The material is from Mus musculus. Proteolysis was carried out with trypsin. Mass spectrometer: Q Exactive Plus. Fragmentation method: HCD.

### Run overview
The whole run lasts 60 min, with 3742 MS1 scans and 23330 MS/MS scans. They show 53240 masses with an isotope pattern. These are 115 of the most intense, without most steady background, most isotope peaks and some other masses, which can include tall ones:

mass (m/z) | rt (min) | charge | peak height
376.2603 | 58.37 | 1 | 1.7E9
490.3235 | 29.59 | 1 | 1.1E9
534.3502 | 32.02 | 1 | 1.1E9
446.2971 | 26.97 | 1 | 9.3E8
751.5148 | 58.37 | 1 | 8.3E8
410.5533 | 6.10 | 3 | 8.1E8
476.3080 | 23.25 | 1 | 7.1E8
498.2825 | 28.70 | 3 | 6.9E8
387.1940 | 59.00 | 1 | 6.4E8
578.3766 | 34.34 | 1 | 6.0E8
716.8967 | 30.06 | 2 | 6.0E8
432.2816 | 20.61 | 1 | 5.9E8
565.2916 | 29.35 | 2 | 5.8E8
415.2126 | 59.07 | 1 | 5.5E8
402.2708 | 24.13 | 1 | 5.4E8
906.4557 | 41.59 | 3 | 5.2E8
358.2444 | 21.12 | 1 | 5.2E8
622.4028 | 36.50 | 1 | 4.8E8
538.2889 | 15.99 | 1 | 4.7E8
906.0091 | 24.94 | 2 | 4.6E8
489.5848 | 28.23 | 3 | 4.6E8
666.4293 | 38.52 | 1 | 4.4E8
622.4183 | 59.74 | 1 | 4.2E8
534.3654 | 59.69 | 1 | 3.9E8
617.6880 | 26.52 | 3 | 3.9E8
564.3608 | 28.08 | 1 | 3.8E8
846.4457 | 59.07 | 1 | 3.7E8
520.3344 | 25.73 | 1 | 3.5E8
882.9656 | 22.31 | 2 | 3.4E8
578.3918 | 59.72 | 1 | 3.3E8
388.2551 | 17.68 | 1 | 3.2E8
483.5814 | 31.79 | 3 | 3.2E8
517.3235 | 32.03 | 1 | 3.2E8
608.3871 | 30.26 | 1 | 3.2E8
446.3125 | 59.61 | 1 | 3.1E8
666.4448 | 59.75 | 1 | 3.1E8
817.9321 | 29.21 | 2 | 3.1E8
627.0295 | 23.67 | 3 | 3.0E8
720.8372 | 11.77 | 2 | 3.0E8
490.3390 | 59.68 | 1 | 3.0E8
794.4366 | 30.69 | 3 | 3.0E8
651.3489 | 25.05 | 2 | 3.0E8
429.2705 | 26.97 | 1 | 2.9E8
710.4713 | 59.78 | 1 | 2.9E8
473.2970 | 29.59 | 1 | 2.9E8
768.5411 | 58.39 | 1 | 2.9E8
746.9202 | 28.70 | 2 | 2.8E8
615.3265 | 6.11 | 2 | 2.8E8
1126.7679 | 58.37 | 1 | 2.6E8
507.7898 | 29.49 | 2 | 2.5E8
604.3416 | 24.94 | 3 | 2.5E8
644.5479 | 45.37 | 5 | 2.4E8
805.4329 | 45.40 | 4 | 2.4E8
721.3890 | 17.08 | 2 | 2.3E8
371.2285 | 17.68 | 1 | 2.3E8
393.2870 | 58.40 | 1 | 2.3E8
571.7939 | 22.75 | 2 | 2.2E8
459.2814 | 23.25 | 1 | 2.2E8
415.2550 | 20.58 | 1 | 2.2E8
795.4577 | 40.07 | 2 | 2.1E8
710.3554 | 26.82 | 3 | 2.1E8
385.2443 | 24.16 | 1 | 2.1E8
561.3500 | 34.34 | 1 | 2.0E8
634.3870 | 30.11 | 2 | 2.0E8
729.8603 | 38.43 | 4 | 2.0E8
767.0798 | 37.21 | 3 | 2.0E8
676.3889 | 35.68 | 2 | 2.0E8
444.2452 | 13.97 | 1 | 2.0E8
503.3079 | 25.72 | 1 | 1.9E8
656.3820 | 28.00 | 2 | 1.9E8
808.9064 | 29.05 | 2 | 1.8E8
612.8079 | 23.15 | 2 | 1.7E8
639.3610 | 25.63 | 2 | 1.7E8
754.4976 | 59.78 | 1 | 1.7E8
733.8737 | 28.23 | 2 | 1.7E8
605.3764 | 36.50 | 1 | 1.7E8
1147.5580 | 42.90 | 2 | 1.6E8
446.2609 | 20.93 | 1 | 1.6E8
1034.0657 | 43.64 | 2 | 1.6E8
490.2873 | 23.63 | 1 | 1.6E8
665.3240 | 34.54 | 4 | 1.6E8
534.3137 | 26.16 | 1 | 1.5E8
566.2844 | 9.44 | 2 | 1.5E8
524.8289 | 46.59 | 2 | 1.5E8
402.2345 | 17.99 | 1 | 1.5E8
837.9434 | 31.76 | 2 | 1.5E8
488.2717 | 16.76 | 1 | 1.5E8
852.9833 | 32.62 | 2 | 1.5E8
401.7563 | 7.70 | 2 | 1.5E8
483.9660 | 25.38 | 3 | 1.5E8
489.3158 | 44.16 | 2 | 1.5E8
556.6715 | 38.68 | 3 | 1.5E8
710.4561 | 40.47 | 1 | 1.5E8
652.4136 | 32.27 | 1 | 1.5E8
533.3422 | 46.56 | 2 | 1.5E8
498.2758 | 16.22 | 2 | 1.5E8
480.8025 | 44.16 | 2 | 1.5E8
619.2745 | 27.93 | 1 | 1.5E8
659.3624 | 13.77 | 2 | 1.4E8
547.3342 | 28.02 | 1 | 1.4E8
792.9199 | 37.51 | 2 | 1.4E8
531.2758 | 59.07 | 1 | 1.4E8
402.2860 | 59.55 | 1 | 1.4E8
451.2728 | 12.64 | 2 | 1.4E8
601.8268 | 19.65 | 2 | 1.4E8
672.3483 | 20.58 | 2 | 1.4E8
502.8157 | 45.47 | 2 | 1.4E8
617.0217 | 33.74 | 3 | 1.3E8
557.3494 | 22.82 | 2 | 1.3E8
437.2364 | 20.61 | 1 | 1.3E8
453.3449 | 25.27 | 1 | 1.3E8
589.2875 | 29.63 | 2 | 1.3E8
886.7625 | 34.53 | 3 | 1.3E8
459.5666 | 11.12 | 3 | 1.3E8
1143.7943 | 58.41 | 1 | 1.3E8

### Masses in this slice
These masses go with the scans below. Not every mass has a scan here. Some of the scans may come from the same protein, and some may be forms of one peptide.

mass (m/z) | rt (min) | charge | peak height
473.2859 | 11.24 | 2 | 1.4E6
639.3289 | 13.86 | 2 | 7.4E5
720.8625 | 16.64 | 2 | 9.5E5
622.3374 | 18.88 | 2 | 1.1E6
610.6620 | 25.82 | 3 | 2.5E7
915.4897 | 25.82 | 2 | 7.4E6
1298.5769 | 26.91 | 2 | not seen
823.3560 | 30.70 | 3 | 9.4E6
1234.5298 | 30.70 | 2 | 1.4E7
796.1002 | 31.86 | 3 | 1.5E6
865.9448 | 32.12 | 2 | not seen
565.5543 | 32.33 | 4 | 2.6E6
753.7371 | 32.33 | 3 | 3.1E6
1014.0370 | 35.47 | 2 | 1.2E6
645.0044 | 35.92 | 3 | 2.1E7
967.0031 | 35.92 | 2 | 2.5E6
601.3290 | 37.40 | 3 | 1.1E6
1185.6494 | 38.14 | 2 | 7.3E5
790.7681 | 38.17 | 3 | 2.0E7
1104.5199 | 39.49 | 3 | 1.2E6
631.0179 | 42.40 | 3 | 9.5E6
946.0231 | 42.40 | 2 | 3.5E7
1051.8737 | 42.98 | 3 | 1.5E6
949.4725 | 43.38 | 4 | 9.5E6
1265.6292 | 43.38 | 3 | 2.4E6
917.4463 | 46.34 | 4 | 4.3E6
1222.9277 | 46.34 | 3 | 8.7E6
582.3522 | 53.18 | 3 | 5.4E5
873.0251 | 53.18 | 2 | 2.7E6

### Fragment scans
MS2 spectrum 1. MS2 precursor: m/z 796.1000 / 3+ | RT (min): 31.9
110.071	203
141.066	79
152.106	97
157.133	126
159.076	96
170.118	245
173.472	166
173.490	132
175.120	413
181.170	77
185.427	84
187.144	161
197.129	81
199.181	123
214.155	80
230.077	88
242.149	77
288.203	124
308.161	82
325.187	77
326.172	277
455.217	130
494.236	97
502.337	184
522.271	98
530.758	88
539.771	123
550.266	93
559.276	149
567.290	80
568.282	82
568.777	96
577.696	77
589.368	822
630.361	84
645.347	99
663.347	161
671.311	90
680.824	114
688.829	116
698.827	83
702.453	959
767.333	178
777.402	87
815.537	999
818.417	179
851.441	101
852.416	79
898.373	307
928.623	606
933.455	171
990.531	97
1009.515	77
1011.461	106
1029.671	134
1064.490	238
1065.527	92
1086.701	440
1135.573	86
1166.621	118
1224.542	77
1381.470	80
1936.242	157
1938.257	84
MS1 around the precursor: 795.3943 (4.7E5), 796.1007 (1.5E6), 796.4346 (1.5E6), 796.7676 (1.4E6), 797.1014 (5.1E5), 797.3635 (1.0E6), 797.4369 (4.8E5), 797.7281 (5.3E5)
Peptide call: QLTHSLGGGTGSGM(ox)GTLLISK(hib)IR
Assignment confidence: strong, 90%
Protein: Tubulin beta-5 chain (Tubb5, P99024) (or a close relative)
Annotation: y(1) = 175.120, y(2) = 288.203, y(3) = 502.337, y(4) = 589.368, y(5) = 702.453, y(6) = 815.537, y(7) = 928.623, y(8) = 1029.671, y(9) = 1086.701, b(2) = 242.149, b(5) = 567.290, b(9) = 851.441, b(11) = 1009.515, b(3)-H2O = 325.187, b(3)-NH3 = 326.172, b(5)-NH3 = 550.266, b(6)-NH3 = 663.347, b(12)-H2O++ = 539.771, b(13)-H2O++ = 568.282, b(13)-NH3++ = 568.777, a(2) = 214.155, int. GT-H2O = 141.066, int. GT = 159.076, imm. H = 110.071

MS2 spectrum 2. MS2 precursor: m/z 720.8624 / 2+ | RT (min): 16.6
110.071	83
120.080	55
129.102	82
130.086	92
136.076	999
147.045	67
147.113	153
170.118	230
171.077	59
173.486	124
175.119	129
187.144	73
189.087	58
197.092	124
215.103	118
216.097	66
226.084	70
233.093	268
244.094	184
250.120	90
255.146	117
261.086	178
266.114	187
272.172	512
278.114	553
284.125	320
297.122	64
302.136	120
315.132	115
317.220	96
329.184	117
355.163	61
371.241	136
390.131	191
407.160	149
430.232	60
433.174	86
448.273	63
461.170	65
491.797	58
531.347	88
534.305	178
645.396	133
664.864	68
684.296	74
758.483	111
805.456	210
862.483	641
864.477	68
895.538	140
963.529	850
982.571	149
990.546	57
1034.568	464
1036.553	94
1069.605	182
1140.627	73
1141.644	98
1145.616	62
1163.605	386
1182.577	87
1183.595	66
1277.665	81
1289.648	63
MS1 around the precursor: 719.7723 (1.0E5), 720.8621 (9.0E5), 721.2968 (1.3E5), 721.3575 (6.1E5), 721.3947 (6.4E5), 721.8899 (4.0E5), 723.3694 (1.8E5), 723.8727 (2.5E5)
Peptide call: YNEATGGK(hib)YVPR
Assignment confidence: strong, 90%
Protein: Tubulin beta-5 chain (Tubb5, P99024) (or a close relative)
Annotation: y(1) = 175.119, y(2) = 272.172, y(3) = 371.241, y(4) = 534.305, y(6) = 805.456, y(7) = 862.483, y(8) = 963.529, y(9) = 1034.568, y(10) = 1163.605, y(11) = 1277.665, b(2) = 278.114, b(3) = 407.160, y(2)-NH3 = 255.146, b(2)-NH3 = 261.086, b(3)-NH3 = 390.131, b(4)-NH3 = 461.170, a(2) = 250.120, int. TGG = 216.097, int. NE-H2O = 226.084, int. NE = 244.094, int. EAT-H2O = 284.125, int. NEA-H2O = 297.122, int. EAT = 302.136, int. NEA = 315.132, int. GGK(hib) = 329.184, int. TGGK(hib) = 430.232, imm. Y = 136.076

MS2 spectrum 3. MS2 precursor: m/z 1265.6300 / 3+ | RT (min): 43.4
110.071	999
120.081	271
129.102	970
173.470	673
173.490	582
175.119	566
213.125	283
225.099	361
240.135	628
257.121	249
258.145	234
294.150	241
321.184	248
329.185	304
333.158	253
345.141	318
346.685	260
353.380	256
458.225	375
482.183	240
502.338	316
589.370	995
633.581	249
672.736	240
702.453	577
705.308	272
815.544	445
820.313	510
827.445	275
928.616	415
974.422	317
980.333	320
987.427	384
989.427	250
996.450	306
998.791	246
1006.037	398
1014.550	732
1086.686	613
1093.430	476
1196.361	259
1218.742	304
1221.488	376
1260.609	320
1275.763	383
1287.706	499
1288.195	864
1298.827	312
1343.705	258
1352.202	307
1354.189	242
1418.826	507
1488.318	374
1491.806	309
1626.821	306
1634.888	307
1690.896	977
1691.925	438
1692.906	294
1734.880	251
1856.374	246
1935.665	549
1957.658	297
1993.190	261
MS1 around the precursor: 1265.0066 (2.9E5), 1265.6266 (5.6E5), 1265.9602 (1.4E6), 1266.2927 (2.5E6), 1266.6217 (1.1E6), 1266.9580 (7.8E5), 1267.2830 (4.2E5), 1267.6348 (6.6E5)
Compared with scan 1, the neutral mass is about 1408.59 Da heavier. The peaks in common include scan 1's y(1), y(3), y(4), y(5), y(6), y(7) and y(9).
Peptide call: KEAESC(cam)DC(cam)LQGFQLTHSLGGGTGSGMGTLLISK(hib)IR
Assignment confidence: strong, 90%
Protein: Tubulin beta-5 chain (Tubb5, P99024) (or a close relative)
Annotation: y(1) = 175.119, y(3) = 502.338, y(4) = 589.370, y(5) = 702.453, y(6) = 815.544, y(7) = 928.616, y(9) = 1086.686, y(13) = 1418.826, y(17) = 1690.896, y(20)++ = 1014.550, y(25)++ = 1287.706, b(2) = 258.145, b(3) = 329.185, b(4) = 458.225, b(7) = 820.313, b(8) = 980.333, b(9) = 1093.430, b(10) = 1221.488, b(17)++ = 996.450, y(20)-NH3++ = 1006.037, b(2)-H2O = 240.135, b(17)-H2O++ = 987.427, int. HS = 225.099, int. QGF = 333.158, imm. H = 110.071, imm. F = 120.081

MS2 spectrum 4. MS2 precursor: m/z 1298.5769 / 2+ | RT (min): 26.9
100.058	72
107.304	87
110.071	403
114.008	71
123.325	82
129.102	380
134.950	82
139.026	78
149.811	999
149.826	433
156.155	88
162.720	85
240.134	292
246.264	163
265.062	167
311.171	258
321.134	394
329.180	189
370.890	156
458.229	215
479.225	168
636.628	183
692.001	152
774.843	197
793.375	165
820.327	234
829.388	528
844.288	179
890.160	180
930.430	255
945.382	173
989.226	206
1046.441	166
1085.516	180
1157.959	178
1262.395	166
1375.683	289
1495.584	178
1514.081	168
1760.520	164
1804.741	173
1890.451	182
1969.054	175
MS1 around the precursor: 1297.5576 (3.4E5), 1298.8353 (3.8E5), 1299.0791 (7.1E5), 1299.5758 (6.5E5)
Relative to scan 3, this peptide measures about 1198.73 Da lighter. The peaks in common include that scan's b(3), b(4) and b(7).
Peptide call: KEAESC(cam)DC(cam)LQGFQLTHSLGGGTGSG
Assignment confidence: strong, 90%
Protein: Tubulin beta-5 chain (Tubb5, P99024) (or a close relative)
Annotation: y(10) = 829.388, y(11) = 930.430, y(15) = 1375.683, b(3) = 329.180, b(4) = 458.229, b(7) = 820.327, b(2)-H2O = 240.134, b(3)-H2O = 311.171, imm. H = 110.071

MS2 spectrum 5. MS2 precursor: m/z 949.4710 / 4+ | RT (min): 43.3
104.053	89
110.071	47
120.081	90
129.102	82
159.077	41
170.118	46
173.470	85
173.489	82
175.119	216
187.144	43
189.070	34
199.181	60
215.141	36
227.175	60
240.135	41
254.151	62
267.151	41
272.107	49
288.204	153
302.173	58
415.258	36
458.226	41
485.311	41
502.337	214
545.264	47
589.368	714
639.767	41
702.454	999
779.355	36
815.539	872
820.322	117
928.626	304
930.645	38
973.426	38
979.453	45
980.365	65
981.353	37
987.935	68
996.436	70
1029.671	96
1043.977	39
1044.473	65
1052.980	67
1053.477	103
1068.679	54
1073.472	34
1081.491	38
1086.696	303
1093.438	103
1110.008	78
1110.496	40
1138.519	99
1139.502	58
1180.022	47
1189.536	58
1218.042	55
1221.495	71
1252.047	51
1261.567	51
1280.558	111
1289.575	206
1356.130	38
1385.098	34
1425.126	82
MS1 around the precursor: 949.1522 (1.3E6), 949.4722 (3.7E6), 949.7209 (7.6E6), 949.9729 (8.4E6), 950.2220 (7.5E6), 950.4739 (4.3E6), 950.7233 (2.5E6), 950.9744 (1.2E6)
Same neutral mass as scan 3, in a different charge state and at about the same time. Shared peaks include scan 3's b(17)++, y(1), y(3), y(4), y(5), y(6), y(7) and y(9).
Peptide call: KEAESC(cam)DC(cam)LQGFQLTHSLGGGTGSGMGTLLISK(hib)IR
Assignment confidence: strong, 90%
Protein: Tubulin beta-5 chain (Tubb5, P99024) (or a close relative)
Annotation: y(1) = 175.119, y(2) = 288.204, y(3) = 502.337, y(4) = 589.368, y(5) = 702.454, y(6) = 815.539, y(7) = 928.626, y(8) = 1029.671, y(9) = 1086.696, b(4) = 458.226, b(5) = 545.264, b(7) = 820.322, b(9) = 1093.438, b(10) = 1221.495, b(11)++ = 639.767, b(17)++ = 996.436, b(18)++ = 1052.980, b(19)++ = 1081.491, b(20)++ = 1110.008, b(21)++ = 1138.519, b(25)++ = 1289.575, y(3)-NH3 = 485.311, y(9)-H2O = 1068.679, b(2)-H2O = 240.135, b(17)-NH3++ = 987.935, b(18)-H2O++ = 1043.977, b(18)-NH3++ = 1044.473, b(22)-H2O++ = 1180.022, b(24)-H2O++ = 1252.047, b(25)-H2O++ = 1280.558, b(28)-H2O++ = 1425.126, int. GT = 159.077, int. LT-CO = 187.144, int. GM = 189.070, int. LL-CO = 199.181, int. LT = 215.141, int. LL = 227.175, int. SK(hib) = 302.173, int. ISK(hib) = 415.258, imm. M = 104.053, imm. H = 110.071, imm. F = 120.081, b(18)++ M+1 = 1053.477

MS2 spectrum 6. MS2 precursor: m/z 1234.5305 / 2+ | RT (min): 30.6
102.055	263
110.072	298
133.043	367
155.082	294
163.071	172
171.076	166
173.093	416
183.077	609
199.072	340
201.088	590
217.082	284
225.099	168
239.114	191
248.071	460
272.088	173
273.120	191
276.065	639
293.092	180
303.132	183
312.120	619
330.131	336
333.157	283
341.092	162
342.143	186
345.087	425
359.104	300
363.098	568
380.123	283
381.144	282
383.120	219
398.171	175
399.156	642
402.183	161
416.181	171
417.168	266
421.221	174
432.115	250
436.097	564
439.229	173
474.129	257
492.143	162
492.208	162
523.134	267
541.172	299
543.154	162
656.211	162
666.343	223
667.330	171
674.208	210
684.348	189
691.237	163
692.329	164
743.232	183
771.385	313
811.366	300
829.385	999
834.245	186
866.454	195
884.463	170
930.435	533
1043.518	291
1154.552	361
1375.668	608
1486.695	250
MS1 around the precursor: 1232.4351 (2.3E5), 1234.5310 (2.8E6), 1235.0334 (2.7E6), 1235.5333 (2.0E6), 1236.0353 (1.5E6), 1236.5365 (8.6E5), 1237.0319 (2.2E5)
Compared with scan 4, the neutral mass is about 128.09 Da lighter. The peaks in common include scan 4's y(10), y(11) and y(15). Shifted by that mass: scan 4's b(3) to 201.088 (b(2) here), b(4) to 330.131 (b(3) here).
Peptide call: EAESC(cam)DC(cam)LQGFQLTHSLGGGTGSG
Assignment confidence: strong, 90%
Protein: Tubulin beta-5 chain (Tubb5, P99024) (or a close relative)
Annotation: y(2) = 163.071, y(7) = 492.208, y(9) = 692.329, y(10) = 829.385, y(11) = 930.435, y(12) = 1043.518, y(15) = 1375.668, b(2) = 201.088, b(3) = 330.131, b(4) = 417.168, y(4)-H2O = 303.132, y(10)-H2O = 811.366, y(13)-NH3 = 1154.552, y(16)-NH3 = 1486.695, b(2)-H2O = 183.077, b(3)-H2O = 312.120, b(4)-H2O = 399.156, b(6)-H2O = 674.208, b(7)-H2O = 834.245, a(1) = 102.055, a(2) = 173.093, int. ES-H2O = 199.072, int. ES = 217.082, int. HS = 225.099, int. TH = 239.114, int. SC(cam) = 248.071, int. GGGT = 273.120, int. C(cam)D = 276.065, int. QGF = 333.157, int. SC(cam)D-H2O = 345.087, int. SC(cam)D = 363.098, int. C(cam)LQ = 402.183, int. C(cam)DC(cam) = 436.097, int. LTHS = 439.229, int. ESC(cam)D = 492.143, int. SC(cam)DC(cam) = 523.134, imm. H = 110.072, imm. C(cam) = 133.043

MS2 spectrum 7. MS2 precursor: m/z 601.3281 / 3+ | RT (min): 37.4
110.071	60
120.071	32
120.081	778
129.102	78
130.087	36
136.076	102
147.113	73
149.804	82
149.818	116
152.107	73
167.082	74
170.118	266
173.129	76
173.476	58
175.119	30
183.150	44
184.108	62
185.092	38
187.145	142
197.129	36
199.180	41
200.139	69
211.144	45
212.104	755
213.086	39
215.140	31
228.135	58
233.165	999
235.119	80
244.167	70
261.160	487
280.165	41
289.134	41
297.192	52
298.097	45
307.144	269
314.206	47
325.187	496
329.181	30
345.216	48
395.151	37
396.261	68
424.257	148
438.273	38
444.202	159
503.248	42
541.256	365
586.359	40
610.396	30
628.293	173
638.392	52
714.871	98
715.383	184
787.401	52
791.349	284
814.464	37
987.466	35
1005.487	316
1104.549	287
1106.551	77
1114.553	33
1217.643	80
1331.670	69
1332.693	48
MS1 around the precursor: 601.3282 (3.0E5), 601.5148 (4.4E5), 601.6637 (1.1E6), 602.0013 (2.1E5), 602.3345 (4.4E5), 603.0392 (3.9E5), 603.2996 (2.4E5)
Peptide call: FIIPNIVK(hib)YSPHC(cam)K
Assignment confidence: strong, 90%
Protein: L-lactate dehydrogenase A chain (Ldha, P06151)
Annotation: y(1) = 147.113, y(2) = 307.144, y(3) = 444.202, y(4) = 541.256, y(5) = 628.293, y(6) = 791.349, y(7) = 1005.487, y(7)++ = 503.248, y(8) = 1104.549, y(9) = 1217.643, y(10) = 1331.670, y(11)++ = 714.871, b(2) = 261.160, y(1)-H2O = 129.102, y(1)-NH3 = 130.087, y(2)-H2O = 289.134, y(7)-H2O = 987.466, a(2) = 233.165, int. SP-H2O = 167.082, int. IP-CO = 183.150, int. PN-CO = 184.108, int. SP = 185.092, int. NI-CO = 200.139, int. IP = 211.144, int. PN = 212.104, int. NI = 228.135, int. PH = 235.119, int. HC(cam) = 298.097, int. VK(hib) = 314.206, int. IPN = 325.187, int. PHC(cam) = 395.151, int. PNIV = 424.257, int. IIPN = 438.273, int. PNIVK(hib) = 638.392, imm. H = 110.071, imm. F = 120.081, imm. Y = 136.076

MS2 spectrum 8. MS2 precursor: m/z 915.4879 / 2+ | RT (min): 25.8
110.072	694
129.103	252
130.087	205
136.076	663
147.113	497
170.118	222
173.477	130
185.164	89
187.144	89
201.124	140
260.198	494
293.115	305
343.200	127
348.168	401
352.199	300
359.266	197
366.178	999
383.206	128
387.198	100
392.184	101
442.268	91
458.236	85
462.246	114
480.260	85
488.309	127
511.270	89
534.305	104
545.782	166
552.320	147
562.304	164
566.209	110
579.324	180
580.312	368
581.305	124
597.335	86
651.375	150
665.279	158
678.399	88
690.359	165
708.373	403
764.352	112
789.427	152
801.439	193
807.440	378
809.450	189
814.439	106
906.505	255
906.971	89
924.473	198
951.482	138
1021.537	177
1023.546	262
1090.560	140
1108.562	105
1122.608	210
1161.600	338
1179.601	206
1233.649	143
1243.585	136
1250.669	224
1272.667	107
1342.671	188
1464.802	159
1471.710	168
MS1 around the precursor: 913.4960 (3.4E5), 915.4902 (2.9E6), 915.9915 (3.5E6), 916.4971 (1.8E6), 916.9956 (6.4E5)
Peptide call: EVHK(hib)QVVDSAYEVIK
Assignment confidence: strong, 90%
Protein: L-lactate dehydrogenase A chain (Ldha, P06151)
Annotation: y(1) = 147.113, y(2) = 260.198, y(3) = 359.266, y(4) = 488.309, y(5) = 651.375, y(7) = 809.450, y(8) = 924.473, y(9) = 1023.546, y(10) = 1122.608, y(11) = 1250.669, y(12) = 1464.802, y(13)++ = 801.439, b(3) = 366.178, b(4) = 580.312, b(5) = 708.373, b(6) = 807.440, b(7) = 906.505, b(8) = 1021.537, b(8)++ = 511.270, b(9) = 1108.562, b(10) = 1179.601, b(11) = 1342.671, b(12) = 1471.710, y(1)-H2O = 129.103, y(1)-NH3 = 130.087, y(11)-NH3 = 1233.649, b(3)-H2O = 348.168, b(4)-H2O = 562.304, b(5)-H2O = 690.359, b(6)-H2O = 789.427, b(9)-H2O = 1090.560, b(9)-H2O++ = 545.782, b(10)-H2O = 1161.600, b(10)-H2O++ = 581.305, a(2) = 201.124, a(4) = 552.320, precursor-NH3++ = 906.971, int. YE = 293.115, int. K(hib)Q = 343.200, int. HK(hib) = 352.199, int. YEV = 392.184, int. K(hib)QV = 442.268, int. HK(hib)Q = 480.260, int. VHK(hib)Q = 579.324, imm. H = 110.072, imm. Y = 136.076

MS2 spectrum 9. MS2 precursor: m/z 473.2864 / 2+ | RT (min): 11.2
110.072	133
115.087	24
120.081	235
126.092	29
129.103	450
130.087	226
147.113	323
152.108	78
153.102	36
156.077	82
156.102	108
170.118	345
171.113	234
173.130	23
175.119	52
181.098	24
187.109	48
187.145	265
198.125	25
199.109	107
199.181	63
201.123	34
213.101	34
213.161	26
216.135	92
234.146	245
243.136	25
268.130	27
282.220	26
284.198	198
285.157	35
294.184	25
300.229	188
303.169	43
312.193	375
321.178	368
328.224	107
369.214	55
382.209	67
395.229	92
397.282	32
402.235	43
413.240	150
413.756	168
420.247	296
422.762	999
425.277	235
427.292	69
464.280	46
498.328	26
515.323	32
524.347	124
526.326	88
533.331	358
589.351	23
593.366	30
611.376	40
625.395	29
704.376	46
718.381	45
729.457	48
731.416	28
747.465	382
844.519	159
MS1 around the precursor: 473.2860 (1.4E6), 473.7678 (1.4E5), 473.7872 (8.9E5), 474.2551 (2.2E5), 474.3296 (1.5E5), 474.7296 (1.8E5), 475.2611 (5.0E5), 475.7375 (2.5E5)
Peptide call: TPK(hib)IVSSK
Assignment confidence: strong, 90%
Protein: L-lactate dehydrogenase A chain (Ldha, P06151)
Annotation: y(1) = 147.113, y(2) = 234.146, y(3) = 321.178, y(4) = 420.247, y(5) = 533.331, y(6) = 747.465, y(7) = 844.519, y(7)++ = 422.762, b(2) = 199.109, b(3) = 413.240, b(4) = 526.326, b(5) = 625.395, y(1)-H2O = 129.103, y(1)-NH3 = 130.087, y(2)-H2O = 216.135, y(3)-H2O = 303.169, y(4)-H2O = 402.235, y(5)-H2O = 515.323, y(6)-H2O = 729.457, y(7)-H2O++ = 413.756, b(2)-H2O = 181.098, b(3)-H2O = 395.229, a(2) = 171.113, a(4) = 498.328, precursor-H2O++ = 464.280, int. VS = 187.109, int. IV = 213.161, int. PK(hib)-CO = 284.198, int. K(hib)I-CO = 300.229, int. PK(hib) = 312.193, int. K(hib)I = 328.224, int. PK(hib)I = 425.277, int. K(hib)IV = 427.292, int. PK(hib)IV = 524.347, int. PK(hib)IVS = 611.376

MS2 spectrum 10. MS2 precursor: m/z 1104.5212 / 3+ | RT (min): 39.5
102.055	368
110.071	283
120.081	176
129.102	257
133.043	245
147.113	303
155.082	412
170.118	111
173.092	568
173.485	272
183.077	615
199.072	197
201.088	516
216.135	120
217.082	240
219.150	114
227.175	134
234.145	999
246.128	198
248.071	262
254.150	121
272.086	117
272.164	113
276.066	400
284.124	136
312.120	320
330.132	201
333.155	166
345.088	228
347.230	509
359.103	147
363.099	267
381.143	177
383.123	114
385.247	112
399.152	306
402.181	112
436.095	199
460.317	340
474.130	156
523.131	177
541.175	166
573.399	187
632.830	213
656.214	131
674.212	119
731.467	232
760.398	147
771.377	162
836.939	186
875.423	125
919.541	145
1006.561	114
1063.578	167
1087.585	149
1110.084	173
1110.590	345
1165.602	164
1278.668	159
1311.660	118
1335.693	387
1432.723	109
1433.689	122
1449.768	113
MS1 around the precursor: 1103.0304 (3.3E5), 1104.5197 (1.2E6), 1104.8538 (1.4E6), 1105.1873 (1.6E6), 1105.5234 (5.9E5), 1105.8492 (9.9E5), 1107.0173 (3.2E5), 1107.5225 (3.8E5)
Against scan 6, this peptide measures about 843.50 Da heavier. Recurring here: that scan's b(2) and b(3). Shifted by that mass: scan 6's y(2) to 1006.561 (y(10) here), y(7) to 1335.693 (y(15) here).
Peptide call: EAESC(cam)DC(cam)LQGFQLTHSLGGGTGSGMGTLLISK
Assignment confidence: strong, 90%
Protein: Tubulin beta-5 chain (Tubb5, P99024) (or a close relative)
Annotation: y(1) = 147.113, y(2) = 234.145, y(3) = 347.230, y(4) = 460.317, y(5) = 573.399, y(7) = 731.467, y(9) = 919.541, y(10) = 1006.561, y(11) = 1063.578, y(14) = 1278.668, y(15) = 1335.693, y(18)++ = 836.939, y(23)++ = 1110.084, b(2) = 201.088, b(3) = 330.132, y(1)-H2O = 129.102, y(2)-H2O = 216.135, y(24)-NH3++ = 1165.602, b(2)-H2O = 183.077, b(3)-H2O = 312.120, b(4)-H2O = 399.152, b(6)-H2O = 674.212, a(1) = 102.055, a(2) = 173.092, int. ES-H2O = 199.072, int. ES = 217.082, int. LL = 227.175, int. SC(cam) = 248.071, int. C(cam)D = 276.066, int. QGF = 333.155, int. SC(cam)D-H2O = 345.088, int. SC(cam)D = 363.099, int. GTLL = 385.247, int. C(cam)LQ = 402.181, int. C(cam)DC(cam) = 436.095, int. SC(cam)DC(cam) = 523.131, imm. H = 110.071, imm. F = 120.081, imm. C(cam) = 133.043, y(23)++ M+1 = 1110.590

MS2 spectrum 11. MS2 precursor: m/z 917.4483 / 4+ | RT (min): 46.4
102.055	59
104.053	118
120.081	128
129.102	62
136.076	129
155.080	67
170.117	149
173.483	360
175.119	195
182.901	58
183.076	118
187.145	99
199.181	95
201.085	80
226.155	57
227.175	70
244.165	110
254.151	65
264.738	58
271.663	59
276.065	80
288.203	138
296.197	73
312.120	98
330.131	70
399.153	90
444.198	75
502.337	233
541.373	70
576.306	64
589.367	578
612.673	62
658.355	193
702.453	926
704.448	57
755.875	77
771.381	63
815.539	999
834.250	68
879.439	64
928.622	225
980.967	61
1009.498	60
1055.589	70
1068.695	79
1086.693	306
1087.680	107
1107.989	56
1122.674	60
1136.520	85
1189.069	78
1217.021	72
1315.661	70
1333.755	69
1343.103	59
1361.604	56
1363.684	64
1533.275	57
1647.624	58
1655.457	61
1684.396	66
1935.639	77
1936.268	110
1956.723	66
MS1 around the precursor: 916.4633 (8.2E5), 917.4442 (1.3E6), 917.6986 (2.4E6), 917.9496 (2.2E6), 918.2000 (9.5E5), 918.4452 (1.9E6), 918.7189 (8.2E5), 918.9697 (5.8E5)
Peptide call: EAESC(cam)DC(cam)LQGFQLTHSLGGGTGSGMGTLLISK(hib)IR
Assignment confidence: weak, 40%
Protein: Tubulin beta-5 chain (Tubb5, P99024) (or a close relative), if the peptide is right
Annotation: y(1) = 175.119, y(2) = 288.203, y(3) = 502.337, y(4) = 589.367, y(5) = 702.453, y(6) = 815.539, y(7) = 928.622, y(9) = 1086.693, b(2) = 201.085, b(3) = 330.131, b(2)-H2O = 183.076, b(3)-H2O = 312.120, b(4)-H2O = 399.153, b(7)-H2O = 834.250, b(24)-NH3++ = 1217.021, a(1) = 102.055, int. LL-CO = 199.181, int. LL = 227.175, int. C(cam)D = 276.065, imm. M = 104.053, imm. F = 120.081

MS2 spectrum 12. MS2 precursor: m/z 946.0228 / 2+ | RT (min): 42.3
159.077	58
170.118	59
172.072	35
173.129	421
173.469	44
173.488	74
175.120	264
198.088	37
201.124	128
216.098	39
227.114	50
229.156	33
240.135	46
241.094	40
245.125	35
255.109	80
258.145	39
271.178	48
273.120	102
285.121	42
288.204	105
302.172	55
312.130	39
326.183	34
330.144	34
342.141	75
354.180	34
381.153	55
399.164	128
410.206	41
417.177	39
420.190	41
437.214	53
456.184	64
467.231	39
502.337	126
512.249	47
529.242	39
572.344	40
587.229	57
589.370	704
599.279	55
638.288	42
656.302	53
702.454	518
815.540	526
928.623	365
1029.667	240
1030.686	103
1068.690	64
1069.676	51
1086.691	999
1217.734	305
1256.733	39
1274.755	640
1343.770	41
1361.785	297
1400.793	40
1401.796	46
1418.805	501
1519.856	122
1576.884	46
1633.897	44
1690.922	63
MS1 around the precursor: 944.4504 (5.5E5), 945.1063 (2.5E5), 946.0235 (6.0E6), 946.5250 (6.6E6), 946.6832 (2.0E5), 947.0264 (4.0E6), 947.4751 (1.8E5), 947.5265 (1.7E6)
Against scan 5, the neutral mass is about 1903.82 Da lighter. Shared peaks include scan 5's y(2), y(3), y(4), y(5), y(6), y(7), y(8) and y(9).
Peptide call: SLGGGTGSGMGTLLISK(hib)IR
Assignment confidence: strong, 90%
Protein: Tubulin beta-5 chain (Tubb5, P99024) (or a close relative)
Annotation: y(1) = 175.120, y(2) = 288.204, y(3) = 502.337, y(4) = 589.370, y(5) = 702.454, y(6) = 815.540, y(7) = 928.623, y(8) = 1029.667, y(9) = 1086.691, y(10) = 1217.734, y(11) = 1274.755, y(12) = 1361.785, y(13) = 1418.805, y(14) = 1519.856, y(15) = 1576.884, y(16) = 1633.897, y(17) = 1690.922, b(2) = 201.124, b(3) = 258.145, y(2)-NH3 = 271.178, y(4)-NH3 = 572.344, y(9)-H2O = 1068.690, y(11)-H2O = 1256.733, y(12)-H2O = 1343.770, y(13)-H2O = 1400.793, b(3)-H2O = 240.135, b(5)-H2O = 354.180, b(7)-H2O = 512.249, b(8)-H2O = 599.279, b(9)-H2O = 656.302, a(2) = 173.129, int. GT = 159.077, int. GGG = 172.072, int. GGT-H2O = 198.088, int. GGT = 216.098, int. GGGT = 273.120, int. SK(hib) = 302.172, y(13)-H2O M+1 = 1401.796

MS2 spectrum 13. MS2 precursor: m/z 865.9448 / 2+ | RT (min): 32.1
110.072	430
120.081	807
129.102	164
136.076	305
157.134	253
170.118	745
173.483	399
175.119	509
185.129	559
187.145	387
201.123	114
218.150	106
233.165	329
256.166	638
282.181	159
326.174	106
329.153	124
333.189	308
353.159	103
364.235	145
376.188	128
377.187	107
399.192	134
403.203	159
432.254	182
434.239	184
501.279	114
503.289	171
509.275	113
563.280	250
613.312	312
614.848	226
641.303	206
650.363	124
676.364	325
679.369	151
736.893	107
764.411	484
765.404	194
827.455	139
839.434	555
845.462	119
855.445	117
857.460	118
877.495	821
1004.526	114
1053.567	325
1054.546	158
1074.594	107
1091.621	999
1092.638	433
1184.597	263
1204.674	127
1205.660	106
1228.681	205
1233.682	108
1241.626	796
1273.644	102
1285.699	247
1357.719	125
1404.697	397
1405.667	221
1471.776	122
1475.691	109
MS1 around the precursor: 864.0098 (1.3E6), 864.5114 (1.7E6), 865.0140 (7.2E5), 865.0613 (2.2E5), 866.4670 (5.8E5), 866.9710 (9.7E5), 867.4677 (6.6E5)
Peptide call: LAAAYGMK(hib)YIETSAR
Assignment confidence: strong, 90%
Protein: Ras-related protein Rab-39B (Rab39b, Q8BHC1)
Annotation: y(1) = 175.119, y(3) = 333.189, y(4) = 434.239, y(5) = 563.280, y(6) = 676.364, y(7) = 839.434, y(8) = 1053.567, y(9) = 1184.597, y(10) = 1241.626, y(11) = 1404.697, b(2) = 185.129, b(3) = 256.166, a(2) = 157.134, int. GMK(hib) = 403.203, imm. Y = 136.076

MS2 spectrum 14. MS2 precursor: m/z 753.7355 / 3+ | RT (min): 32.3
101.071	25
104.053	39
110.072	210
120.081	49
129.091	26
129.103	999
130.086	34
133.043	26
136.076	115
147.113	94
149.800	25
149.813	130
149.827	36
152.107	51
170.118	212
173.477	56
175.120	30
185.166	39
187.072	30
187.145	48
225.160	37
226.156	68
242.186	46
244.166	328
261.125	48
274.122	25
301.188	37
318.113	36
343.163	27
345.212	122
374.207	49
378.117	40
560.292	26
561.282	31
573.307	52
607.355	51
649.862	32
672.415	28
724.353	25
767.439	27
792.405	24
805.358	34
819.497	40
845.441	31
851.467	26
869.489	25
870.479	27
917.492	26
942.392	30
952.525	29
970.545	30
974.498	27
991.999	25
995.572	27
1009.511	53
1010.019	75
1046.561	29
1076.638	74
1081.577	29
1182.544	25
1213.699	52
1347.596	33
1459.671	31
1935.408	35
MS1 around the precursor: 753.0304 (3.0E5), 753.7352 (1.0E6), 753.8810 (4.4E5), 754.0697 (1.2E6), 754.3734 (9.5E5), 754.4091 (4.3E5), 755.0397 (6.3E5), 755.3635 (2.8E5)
Peptide call: LKGEMMDLQHGSLFLK(hib)TPK
Assignment confidence: weak, 40%
Protein: L-lactate dehydrogenase A chain (Ldha, P06151), if the peptide is right
Annotation: y(1) = 147.113, y(2) = 244.166, y(3) = 345.212, y(6) = 819.497, y(9) = 1076.638, y(10) = 1213.699, y(10)++ = 607.355, y(17)++ = 1009.511, b(2) = 242.186, b(7) = 805.358, y(1)-H2O = 129.103, y(1)-NH3 = 130.086, y(2)-H2O = 226.156, b(2)-NH3 = 225.160, int. GEM = 318.113, int. MMD = 378.117, imm. Q = 101.071, imm. M = 104.053, imm. H = 110.072, imm. F = 120.081, y(17)++ M+1 = 1010.019

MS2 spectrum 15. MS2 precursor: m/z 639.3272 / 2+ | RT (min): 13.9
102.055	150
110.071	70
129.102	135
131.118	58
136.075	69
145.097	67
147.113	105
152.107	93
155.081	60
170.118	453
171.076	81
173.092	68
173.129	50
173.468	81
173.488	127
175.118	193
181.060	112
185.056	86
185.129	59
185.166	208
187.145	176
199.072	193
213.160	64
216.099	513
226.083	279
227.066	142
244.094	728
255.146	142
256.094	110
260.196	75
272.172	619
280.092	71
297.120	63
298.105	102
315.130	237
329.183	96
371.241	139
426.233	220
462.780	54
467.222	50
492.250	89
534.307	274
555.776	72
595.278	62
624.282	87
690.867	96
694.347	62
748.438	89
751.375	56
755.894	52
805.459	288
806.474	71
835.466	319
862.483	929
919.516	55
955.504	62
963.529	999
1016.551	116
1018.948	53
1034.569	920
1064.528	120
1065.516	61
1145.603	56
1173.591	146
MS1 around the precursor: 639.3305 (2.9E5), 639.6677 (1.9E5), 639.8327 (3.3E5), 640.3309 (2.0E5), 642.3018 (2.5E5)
Relative to scan 2, the neutral mass is about 163.07 Da lighter. The peaks in common include that scan's y(1), y(2), y(3), y(4), y(6), y(7), y(8) and y(9). Moved by the same mass: that scan's b(3) to 244.094 (b(2) here).
Peptide call: NEATGGK(hib)YVPR
Assignment confidence: strong, 90%
Protein: Tubulin beta-5 chain (Tubb5, P99024) (or a close relative)
Annotation: y(1) = 175.118, y(2) = 272.172, y(3) = 371.241, y(4) = 534.307, y(5) = 748.438, y(6) = 805.459, y(7) = 862.483, y(8) = 963.529, y(9) = 1034.569, b(2) = 244.094, b(3) = 315.130, y(2)-NH3 = 255.146, y(9)-H2O = 1016.551, y(10)-H2O = 1145.603, b(2)-H2O = 226.083, b(2)-NH3 = 227.066, b(3)-H2O = 297.120, b(3)-NH3 = 298.105, a(2) = 216.099, int. AT-CO = 145.097, int. AT-H2O = 155.081, int. AT = 173.092, int. GGK(hib) = 329.183, int. GGK(hib)Y = 492.250, imm. E = 102.055, imm. Y = 136.075

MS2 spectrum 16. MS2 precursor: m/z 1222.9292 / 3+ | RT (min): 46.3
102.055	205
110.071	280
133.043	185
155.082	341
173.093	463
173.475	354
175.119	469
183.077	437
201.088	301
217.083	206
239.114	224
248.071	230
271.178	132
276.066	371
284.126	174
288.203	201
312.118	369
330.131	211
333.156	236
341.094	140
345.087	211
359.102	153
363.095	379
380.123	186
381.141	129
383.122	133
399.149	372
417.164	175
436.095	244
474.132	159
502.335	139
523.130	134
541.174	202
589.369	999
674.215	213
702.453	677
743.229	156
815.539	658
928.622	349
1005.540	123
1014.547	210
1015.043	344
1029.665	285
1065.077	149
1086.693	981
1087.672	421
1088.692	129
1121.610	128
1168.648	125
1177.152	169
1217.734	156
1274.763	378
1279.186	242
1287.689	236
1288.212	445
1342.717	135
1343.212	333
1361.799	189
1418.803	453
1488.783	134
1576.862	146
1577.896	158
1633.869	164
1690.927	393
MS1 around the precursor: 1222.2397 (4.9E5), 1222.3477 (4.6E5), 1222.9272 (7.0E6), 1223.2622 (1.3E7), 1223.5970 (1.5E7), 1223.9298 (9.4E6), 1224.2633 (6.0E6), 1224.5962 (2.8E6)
Relative to scan 5, this peptide measures about 128.09 Da lighter. The peaks in common include that scan's y(2), y(3), y(4), y(5), y(6), y(7), y(8) and y(9). Shifted by that mass: scan 5's b(4) to 330.131 (b(3) here), b(5) to 417.164 (b(4) here).
Peptide call: EAESC(cam)DC(cam)LQGFQLTHSLGGGTGSGMGTLLISK(hib)IR
Assignment confidence: strong, 90%
Protein: Tubulin beta-5 chain (Tubb5, P99024) (or a close relative)
Annotation: y(1) = 175.119, y(2) = 288.203, y(3) = 502.335, y(4) = 589.369, y(5) = 702.453, y(6) = 815.539, y(7) = 928.622, y(8) = 1029.665, y(9) = 1086.693, y(10) = 1217.734, y(11) = 1274.763, y(12) = 1361.799, y(13) = 1418.803, y(15) = 1576.862, y(16) = 1633.869, y(17) = 1690.927, y(20)++ = 1014.547, y(21)++ = 1065.077, y(22)++ = 1121.610, y(25)++ = 1287.689, b(2) = 201.088, b(3) = 330.131, b(4) = 417.164, y(2)-NH3 = 271.178, y(20)-H2O++ = 1005.540, y(23)-NH3++ = 1177.152, y(25)-NH3++ = 1279.186, y(26)-H2O++ = 1342.717, y(26)-NH3++ = 1343.212, b(2)-H2O = 183.077, b(3)-H2O = 312.118, b(4)-H2O = 399.149, b(6)-H2O = 674.215, a(1) = 102.055, a(2) = 173.093, int. ES = 217.083, int. TH = 239.114, int. SC(cam) = 248.071, int. C(cam)D = 276.066, int. QGF = 333.156, int. SC(cam)D-H2O = 345.087, int. SC(cam)D = 363.095, int. C(cam)DC(cam) = 436.095, int. SC(cam)DC(cam) = 523.130, imm. H = 110.071, imm. C(cam) = 133.043, y(20)++ M+1 = 1015.043

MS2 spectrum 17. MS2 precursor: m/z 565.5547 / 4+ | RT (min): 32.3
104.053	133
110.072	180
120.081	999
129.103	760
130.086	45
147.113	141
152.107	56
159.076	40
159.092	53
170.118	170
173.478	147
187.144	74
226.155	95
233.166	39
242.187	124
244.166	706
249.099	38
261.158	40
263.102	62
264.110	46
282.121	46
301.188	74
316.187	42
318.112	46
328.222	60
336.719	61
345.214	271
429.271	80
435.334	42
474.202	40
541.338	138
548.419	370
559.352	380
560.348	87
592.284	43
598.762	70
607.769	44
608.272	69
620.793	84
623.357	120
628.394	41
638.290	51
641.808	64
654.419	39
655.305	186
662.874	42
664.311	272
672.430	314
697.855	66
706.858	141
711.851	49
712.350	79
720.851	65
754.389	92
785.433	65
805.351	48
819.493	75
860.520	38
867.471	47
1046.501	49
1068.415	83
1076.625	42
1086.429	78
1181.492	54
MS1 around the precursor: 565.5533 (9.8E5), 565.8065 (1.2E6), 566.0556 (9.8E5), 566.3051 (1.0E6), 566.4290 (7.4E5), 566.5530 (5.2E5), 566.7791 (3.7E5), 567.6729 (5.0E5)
Peptide call: LKGEMMDLQHGSLFLK(hib)TPK
Assignment confidence: strong, 90%
Protein: L-lactate dehydrogenase A chain (Ldha, P06151)
Annotation: y(1) = 147.113, y(2) = 244.166, y(3) = 345.214, y(4) = 559.352, y(5) = 672.430, y(5)++ = 336.719, y(6) = 819.493, y(9) = 1076.625, y(13)++ = 785.433, b(2) = 242.187, b(7) = 805.351, b(9) = 1046.501, b(10)++ = 592.284, b(11)++ = 620.793, b(12)++ = 664.311, b(13)++ = 720.851, y(1)-H2O = 129.103, y(1)-NH3 = 130.086, y(2)-H2O = 226.155, y(4)-H2O = 541.338, y(5)-H2O = 654.419, y(11)-NH3++ = 662.874, b(12)-H2O++ = 655.305, b(13)-H2O++ = 711.851, b(13)-NH3++ = 712.350, int. LF-CO = 233.166, int. LF = 261.158, int. HGS-H2O = 264.110, int. HGS = 282.121, int. K(hib)T = 316.187, int. GEM = 318.112, int. LK(hib) = 328.222, int. LK(hib)T = 429.271, imm. M = 104.053, imm. H = 110.072, imm. F = 120.081

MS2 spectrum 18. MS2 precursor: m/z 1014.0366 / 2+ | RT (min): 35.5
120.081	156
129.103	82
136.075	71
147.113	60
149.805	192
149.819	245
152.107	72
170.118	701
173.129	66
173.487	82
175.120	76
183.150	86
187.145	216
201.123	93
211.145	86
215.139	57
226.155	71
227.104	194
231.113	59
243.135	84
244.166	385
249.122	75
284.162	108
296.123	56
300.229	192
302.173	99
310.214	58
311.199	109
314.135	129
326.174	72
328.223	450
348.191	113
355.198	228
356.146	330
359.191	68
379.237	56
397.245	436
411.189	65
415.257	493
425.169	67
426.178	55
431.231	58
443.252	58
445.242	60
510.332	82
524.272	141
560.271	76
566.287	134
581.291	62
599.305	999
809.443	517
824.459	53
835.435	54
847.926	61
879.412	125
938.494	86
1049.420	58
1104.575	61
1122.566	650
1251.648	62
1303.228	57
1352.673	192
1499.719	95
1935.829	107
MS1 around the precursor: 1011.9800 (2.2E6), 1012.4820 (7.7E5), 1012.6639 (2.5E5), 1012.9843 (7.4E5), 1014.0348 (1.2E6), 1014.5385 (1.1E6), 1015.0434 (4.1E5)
Peptide call: LK(hib)SLFTEPSEPLPEEPK
Assignment confidence: strong, 90%
Protein: Probable proton-coupled zinc antiporter SLC30A3 (Slc30a3, P97441)
Annotation: y(1) = 147.113, y(2) = 244.166, y(5) = 599.305, y(7) = 809.443, y(8) = 938.494, y(10) = 1122.566, y(12) = 1352.673, y(13) = 1499.719, b(2) = 328.223, b(3) = 415.257, y(1)-H2O = 129.103, y(2)-H2O = 226.155, y(3)-H2O = 355.198, y(5)-H2O = 581.291, y(10)-H2O = 1104.575, b(2)-H2O = 310.214, b(2)-NH3 = 311.199, b(3)-H2O = 397.245, b(4)-H2O = 510.332, a(2) = 300.229, int. SL-CO = 173.129, int. PL-CO = 183.150, int. SL = 201.123, int. PL = 211.145, int. EP = 227.104, int. FT-H2O = 231.113, int. FT = 249.122, int. K(hib)S-H2O = 284.162, int. EPS-H2O = 296.123, int. K(hib)S = 302.173, int. EPS = 314.135, int. SLF = 348.191, int. PEE = 356.146, int. PSEP = 411.189, int. PSEPL = 524.272, int. PLPEE = 566.287, imm. F = 120.081

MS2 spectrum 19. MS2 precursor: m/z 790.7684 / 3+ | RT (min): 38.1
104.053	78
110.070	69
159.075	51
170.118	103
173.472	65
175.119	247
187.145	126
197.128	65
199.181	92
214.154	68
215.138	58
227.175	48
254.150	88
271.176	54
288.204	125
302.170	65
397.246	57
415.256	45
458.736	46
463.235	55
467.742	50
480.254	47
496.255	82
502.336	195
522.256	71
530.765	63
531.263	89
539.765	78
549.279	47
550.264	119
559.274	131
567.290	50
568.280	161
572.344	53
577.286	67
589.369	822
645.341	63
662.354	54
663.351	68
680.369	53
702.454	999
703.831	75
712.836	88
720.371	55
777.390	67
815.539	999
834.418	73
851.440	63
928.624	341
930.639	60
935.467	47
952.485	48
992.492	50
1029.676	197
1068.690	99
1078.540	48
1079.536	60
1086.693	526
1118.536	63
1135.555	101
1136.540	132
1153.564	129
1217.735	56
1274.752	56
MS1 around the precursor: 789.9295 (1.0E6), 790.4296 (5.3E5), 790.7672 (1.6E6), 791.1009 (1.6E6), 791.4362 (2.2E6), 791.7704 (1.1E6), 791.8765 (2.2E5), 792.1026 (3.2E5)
Against scan 1, the neutral mass is about 15.99 Da lighter. The peaks in common include that scan's y(2), y(3), y(4), y(5), y(6), y(7), y(8) and y(9).
Peptide call: QLTHSLGGGTGSGMGTLLISK(hib)IR
Assignment confidence: strong, 90%
Protein: Tubulin beta-5 chain (Tubb5, P99024) (or a close relative)
Annotation: y(1) = 175.119, y(2) = 288.204, y(3) = 502.336, y(4) = 589.369, y(5) = 702.454, y(6) = 815.539, y(7) = 928.624, y(8) = 1029.676, y(9) = 1086.693, y(10) = 1217.735, y(11) = 1274.752, b(4) = 480.254, b(5) = 567.290, b(6) = 680.369, b(9) = 851.440, b(10) = 952.485, b(13) = 1153.564, b(13)++ = 577.286, y(2)-NH3 = 271.176, y(4)-NH3 = 572.344, y(9)-H2O = 1068.690, b(4)-NH3 = 463.235, b(5)-H2O = 549.279, b(5)-NH3 = 550.264, b(6)-NH3 = 663.351, b(7)-NH3 = 720.371, b(8)-NH3 = 777.390, b(9)-NH3 = 834.418, b(10)-NH3 = 935.467, b(10)-H2O++ = 467.742, b(11)-NH3 = 992.492, b(11)-H2O++ = 496.255, b(12)-H2O = 1078.540, b(12)-H2O++ = 539.765, b(13)-H2O = 1135.555, b(13)-NH3 = 1136.540, b(13)-H2O++ = 568.280, b(16)-H2O++ = 712.836, a(2) = 214.154, int. GT = 159.075, int. LT-CO = 187.145, int. LT-H2O = 197.128, int. LL-CO = 199.181, int. LT = 215.138, int. LL = 227.175, int. SK(hib) = 302.170, int. ISK(hib)-H2O = 397.246, int. ISK(hib) = 415.256, imm. M = 104.053, imm. H = 110.070, b(12)-H2O M+1 = 1079.536

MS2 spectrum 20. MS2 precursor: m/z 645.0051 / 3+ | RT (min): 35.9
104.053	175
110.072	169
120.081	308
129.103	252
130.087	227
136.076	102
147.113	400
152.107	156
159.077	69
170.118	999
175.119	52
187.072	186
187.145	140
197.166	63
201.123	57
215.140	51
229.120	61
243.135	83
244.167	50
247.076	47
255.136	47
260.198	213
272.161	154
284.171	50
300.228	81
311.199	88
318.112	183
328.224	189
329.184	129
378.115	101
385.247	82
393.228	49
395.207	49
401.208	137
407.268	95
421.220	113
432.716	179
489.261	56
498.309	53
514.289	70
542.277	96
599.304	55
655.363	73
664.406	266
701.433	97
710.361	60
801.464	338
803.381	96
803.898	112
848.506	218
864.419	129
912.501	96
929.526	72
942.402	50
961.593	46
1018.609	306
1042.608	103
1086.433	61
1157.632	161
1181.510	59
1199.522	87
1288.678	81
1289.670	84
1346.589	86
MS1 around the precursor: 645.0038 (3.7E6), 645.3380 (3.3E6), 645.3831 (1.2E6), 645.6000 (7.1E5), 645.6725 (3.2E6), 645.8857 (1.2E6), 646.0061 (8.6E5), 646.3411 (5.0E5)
Peptide call: LK(hib)GEMMDLQHGSLFLK
Assignment confidence: strong, 90%
Protein: L-lactate dehydrogenase A chain (Ldha, P06151)
Annotation: y(1) = 147.113, y(2) = 260.198, y(3) = 407.268, y(6) = 664.406, y(7) = 801.464, y(8) = 929.526, y(9) = 1042.608, y(10) = 1157.632, y(11) = 1288.678, y(12)++ = 710.361, b(2) = 328.224, b(3) = 385.247, b(4) = 514.289, y(1)-H2O = 129.103, y(1)-NH3 = 130.087, y(8)-NH3 = 912.501, b(2)-NH3 = 311.199, a(2) = 300.228, int. GEM = 318.112, int. MMD = 378.115, int. HGSL = 395.207, int. K(hib)GE = 401.208, imm. M = 104.053, imm. H = 110.072, imm. F = 120.081, y(11) M+1 = 1289.670

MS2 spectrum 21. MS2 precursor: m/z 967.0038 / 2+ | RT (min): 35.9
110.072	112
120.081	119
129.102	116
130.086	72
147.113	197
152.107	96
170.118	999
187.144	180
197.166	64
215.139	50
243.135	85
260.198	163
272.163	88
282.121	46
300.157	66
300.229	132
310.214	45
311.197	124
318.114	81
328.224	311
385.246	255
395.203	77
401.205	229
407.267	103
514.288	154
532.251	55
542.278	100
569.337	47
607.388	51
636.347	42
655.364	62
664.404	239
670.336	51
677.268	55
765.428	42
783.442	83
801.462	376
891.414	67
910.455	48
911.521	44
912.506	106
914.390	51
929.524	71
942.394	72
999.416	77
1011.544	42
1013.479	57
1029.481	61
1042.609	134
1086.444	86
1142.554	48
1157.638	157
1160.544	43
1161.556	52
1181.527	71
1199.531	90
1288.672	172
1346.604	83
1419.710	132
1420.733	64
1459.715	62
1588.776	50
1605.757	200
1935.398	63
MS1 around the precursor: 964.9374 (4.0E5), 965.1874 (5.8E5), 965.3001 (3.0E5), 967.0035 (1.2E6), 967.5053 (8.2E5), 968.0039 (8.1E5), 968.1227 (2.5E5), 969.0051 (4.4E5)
Same neutral mass as scan 20, in a different charge state and at about the same time. The peaks in common include scan 20's y(2), y(3), y(6), y(7), y(8), y(9), y(10) and y(11).
Peptide call: LK(hib)GEMMDLQHGSLFLK
Assignment confidence: strong, 90%
Protein: L-lactate dehydrogenase A chain (Ldha, P06151)
Annotation: y(1) = 147.113, y(2) = 260.198, y(3) = 407.267, y(5) = 607.388, y(6) = 664.404, y(7) = 801.462, y(8) = 929.524, y(9) = 1042.609, y(10) = 1157.638, y(11) = 1288.672, y(12) = 1419.710, y(15)++ = 910.455, b(2) = 328.224, b(3) = 385.246, b(4) = 514.288, y(1)-H2O = 129.102, y(1)-NH3 = 130.086, y(8)-H2O = 911.521, y(8)-NH3 = 912.506, b(2)-H2O = 310.214, b(2)-NH3 = 311.197, a(2) = 300.229, int. K(hib)G = 272.163, int. HGS = 282.121, int. GEM = 318.114, int. HGSL = 395.203, int. K(hib)GE = 401.205, imm. H = 110.072, imm. F = 120.081

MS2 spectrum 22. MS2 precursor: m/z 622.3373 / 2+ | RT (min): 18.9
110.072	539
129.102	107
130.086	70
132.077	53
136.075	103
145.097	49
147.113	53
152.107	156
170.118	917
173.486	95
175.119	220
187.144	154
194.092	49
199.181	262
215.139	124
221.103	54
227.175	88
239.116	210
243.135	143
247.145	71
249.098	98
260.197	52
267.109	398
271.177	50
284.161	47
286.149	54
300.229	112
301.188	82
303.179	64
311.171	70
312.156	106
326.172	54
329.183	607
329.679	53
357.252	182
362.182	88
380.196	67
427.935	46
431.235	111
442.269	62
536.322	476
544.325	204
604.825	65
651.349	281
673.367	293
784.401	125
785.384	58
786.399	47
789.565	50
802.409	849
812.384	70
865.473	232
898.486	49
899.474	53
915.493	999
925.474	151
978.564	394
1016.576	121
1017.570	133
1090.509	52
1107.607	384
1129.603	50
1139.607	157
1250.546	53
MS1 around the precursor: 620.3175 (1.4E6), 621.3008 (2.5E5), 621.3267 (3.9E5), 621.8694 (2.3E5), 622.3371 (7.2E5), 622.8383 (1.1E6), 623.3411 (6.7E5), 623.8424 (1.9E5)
Peptide call: NK(hib)IEELQQR
Assignment confidence: strong, 90%
Protein: GRIP1-associated protein 1 (Gripap1, Q8VD04)
Annotation: y(1) = 175.119, y(2) = 303.179, y(3) = 431.235, y(4) = 544.325, y(5) = 673.367, y(6) = 802.409, y(7) = 915.493, b(2) = 329.183, b(3) = 442.269, y(2)-NH3 = 286.149, y(6)-H2O = 784.401, y(6)-NH3 = 785.384, b(2)-H2O = 311.171, b(2)-NH3 = 312.156, a(2) = 301.188

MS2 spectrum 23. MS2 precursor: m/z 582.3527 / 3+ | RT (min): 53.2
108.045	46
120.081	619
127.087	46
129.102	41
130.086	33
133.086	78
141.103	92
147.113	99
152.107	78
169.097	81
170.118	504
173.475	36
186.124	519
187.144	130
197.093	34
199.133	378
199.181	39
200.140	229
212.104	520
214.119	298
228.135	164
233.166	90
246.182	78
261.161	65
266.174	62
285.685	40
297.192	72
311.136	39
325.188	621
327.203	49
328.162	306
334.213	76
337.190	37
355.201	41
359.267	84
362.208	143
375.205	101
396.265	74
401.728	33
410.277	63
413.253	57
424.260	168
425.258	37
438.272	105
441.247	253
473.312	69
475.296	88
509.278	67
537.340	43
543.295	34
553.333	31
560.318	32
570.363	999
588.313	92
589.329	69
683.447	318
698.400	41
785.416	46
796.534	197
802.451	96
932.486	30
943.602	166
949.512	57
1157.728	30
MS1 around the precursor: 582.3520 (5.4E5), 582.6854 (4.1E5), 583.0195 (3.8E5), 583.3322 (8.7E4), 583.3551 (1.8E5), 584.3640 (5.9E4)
Peptide call: NVNIFK(hib)FIIPNIVK
Assignment confidence: strong, 90%
Protein: L-lactate dehydrogenase A chain (Ldha, P06151)
Annotation: y(1) = 147.113, y(2) = 246.182, y(3) = 359.267, y(4) = 473.312, y(5) = 570.363, y(5)++ = 285.685, y(6) = 683.447, y(7) = 796.534, y(8) = 943.602, y(9) = 1157.728, b(2) = 214.119, b(3) = 328.162, b(4) = 441.247, b(5) = 588.313, b(6) = 802.451, b(6)++ = 401.728, b(7) = 949.512, y(1)-H2O = 129.102, y(1)-NH3 = 130.086, y(5)-NH3 = 553.333, b(2)-NH3 = 197.093, b(3)-NH3 = 311.136, b(6)-NH3 = 785.416, b(7)-NH3 = 932.486, a(2) = 186.124, a(4) = 413.253, a(5) = 560.318, int. NI-CO = 200.140, int. PN = 212.104, int. NI = 228.135, int. IF-CO = 233.166, int. IF = 261.161, int. IPN = 325.188, int. VNI = 327.203, int. FK(hib)-CO = 334.213, int. FK(hib) = 362.208, int. NIF = 375.205, int. PNIV = 424.260, int. IIPN = 438.272, int. IFK(hib) = 475.296, int. FK(hib)F = 509.278, imm. F = 120.081

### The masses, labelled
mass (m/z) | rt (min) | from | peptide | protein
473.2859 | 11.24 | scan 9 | TPK(hib)IVSSK | Ldha
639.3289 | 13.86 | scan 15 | NEATGGK(hib)YVPR | Tubb5 (or a close relative)
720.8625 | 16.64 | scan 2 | YNEATGGK(hib)YVPR | Tubb5 (or a close relative)
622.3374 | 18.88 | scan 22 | NK(hib)IEELQQR | Gripap1
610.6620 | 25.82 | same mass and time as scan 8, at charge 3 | EVHK(hib)QVVDSAYEVIK | Ldha
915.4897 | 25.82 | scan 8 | EVHK(hib)QVVDSAYEVIK | Ldha
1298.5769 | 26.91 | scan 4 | KEAESC(cam)DC(cam)LQGFQLTHSLGGGTGSG | Tubb5 (or a close relative)
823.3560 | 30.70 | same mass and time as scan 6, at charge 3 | EAESC(cam)DC(cam)LQGFQLTHSLGGGTGSG | Tubb5 (or a close relative)
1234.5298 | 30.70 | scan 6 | EAESC(cam)DC(cam)LQGFQLTHSLGGGTGSG | Tubb5 (or a close relative)
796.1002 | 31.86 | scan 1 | QLTHSLGGGTGSGM(ox)GTLLISK(hib)IR | Tubb5 (or a close relative)
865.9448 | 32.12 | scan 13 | LAAAYGMK(hib)YIETSAR | Rab39b
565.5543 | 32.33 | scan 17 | LKGEMMDLQHGSLFLK(hib)TPK | Ldha
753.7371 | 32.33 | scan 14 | LKGEMMDLQHGSLFLK(hib)TPK (only a guess) | Ldha, if the peptide is right
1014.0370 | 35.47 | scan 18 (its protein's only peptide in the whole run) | LK(hib)SLFTEPSEPLPEEPK | Slc30a3 (rests on one peptide)
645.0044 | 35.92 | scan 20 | LK(hib)GEMMDLQHGSLFLK | Ldha
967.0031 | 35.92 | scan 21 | LK(hib)GEMMDLQHGSLFLK | Ldha
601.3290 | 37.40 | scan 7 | FIIPNIVK(hib)YSPHC(cam)K | Ldha
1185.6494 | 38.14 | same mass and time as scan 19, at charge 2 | QLTHSLGGGTGSGMGTLLISK(hib)IR | Tubb5 (or a close relative)
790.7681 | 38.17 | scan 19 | QLTHSLGGGTGSGMGTLLISK(hib)IR | Tubb5 (or a close relative)
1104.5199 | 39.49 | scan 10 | EAESC(cam)DC(cam)LQGFQLTHSLGGGTGSGMGTLLISK | Tubb5 (or a close relative)
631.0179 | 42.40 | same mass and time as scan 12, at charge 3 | SLGGGTGSGMGTLLISK(hib)IR | Tubb5 (or a close relative)
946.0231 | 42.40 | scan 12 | SLGGGTGSGMGTLLISK(hib)IR | Tubb5 (or a close relative)
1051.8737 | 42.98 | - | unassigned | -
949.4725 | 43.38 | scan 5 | KEAESC(cam)DC(cam)LQGFQLTHSLGGGTGSGMGTLLISK(hib)IR | Tubb5 (or a close relative)
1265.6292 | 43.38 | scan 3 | KEAESC(cam)DC(cam)LQGFQLTHSLGGGTGSGMGTLLISK(hib)IR | Tubb5 (or a close relative)
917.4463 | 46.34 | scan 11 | EAESC(cam)DC(cam)LQGFQLTHSLGGGTGSGMGTLLISK(hib)IR (only a guess) | Tubb5 (or a close relative), if the peptide is right
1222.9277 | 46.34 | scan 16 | EAESC(cam)DC(cam)LQGFQLTHSLGGGTGSGMGTLLISK(hib)IR | Tubb5 (or a close relative)
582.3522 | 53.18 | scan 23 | NVNIFK(hib)FIIPNIVK | Ldha
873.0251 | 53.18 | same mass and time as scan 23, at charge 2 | NVNIFK(hib)FIIPNIVK | Ldha

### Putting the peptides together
- Scans 1, 2, 3, 4, 5, 6, 10, 12, 15, 16 and 19: 9 peptides of Tubulin beta-5 chain (Tubb5, P99024). These scans cover residues 51-62 and 122-156 of its 444 residues. Each could also come from a close relative. Scan 11 may belong here too.
- Scans 7, 8, 9, 17, 20, 21 and 23: 6 peptides of L-lactate dehydrogenase A chain (Ldha, P06151). These scans cover residues 58-81, 113-132 and 229-243 of its 332 residues. Scan 14 may belong here too.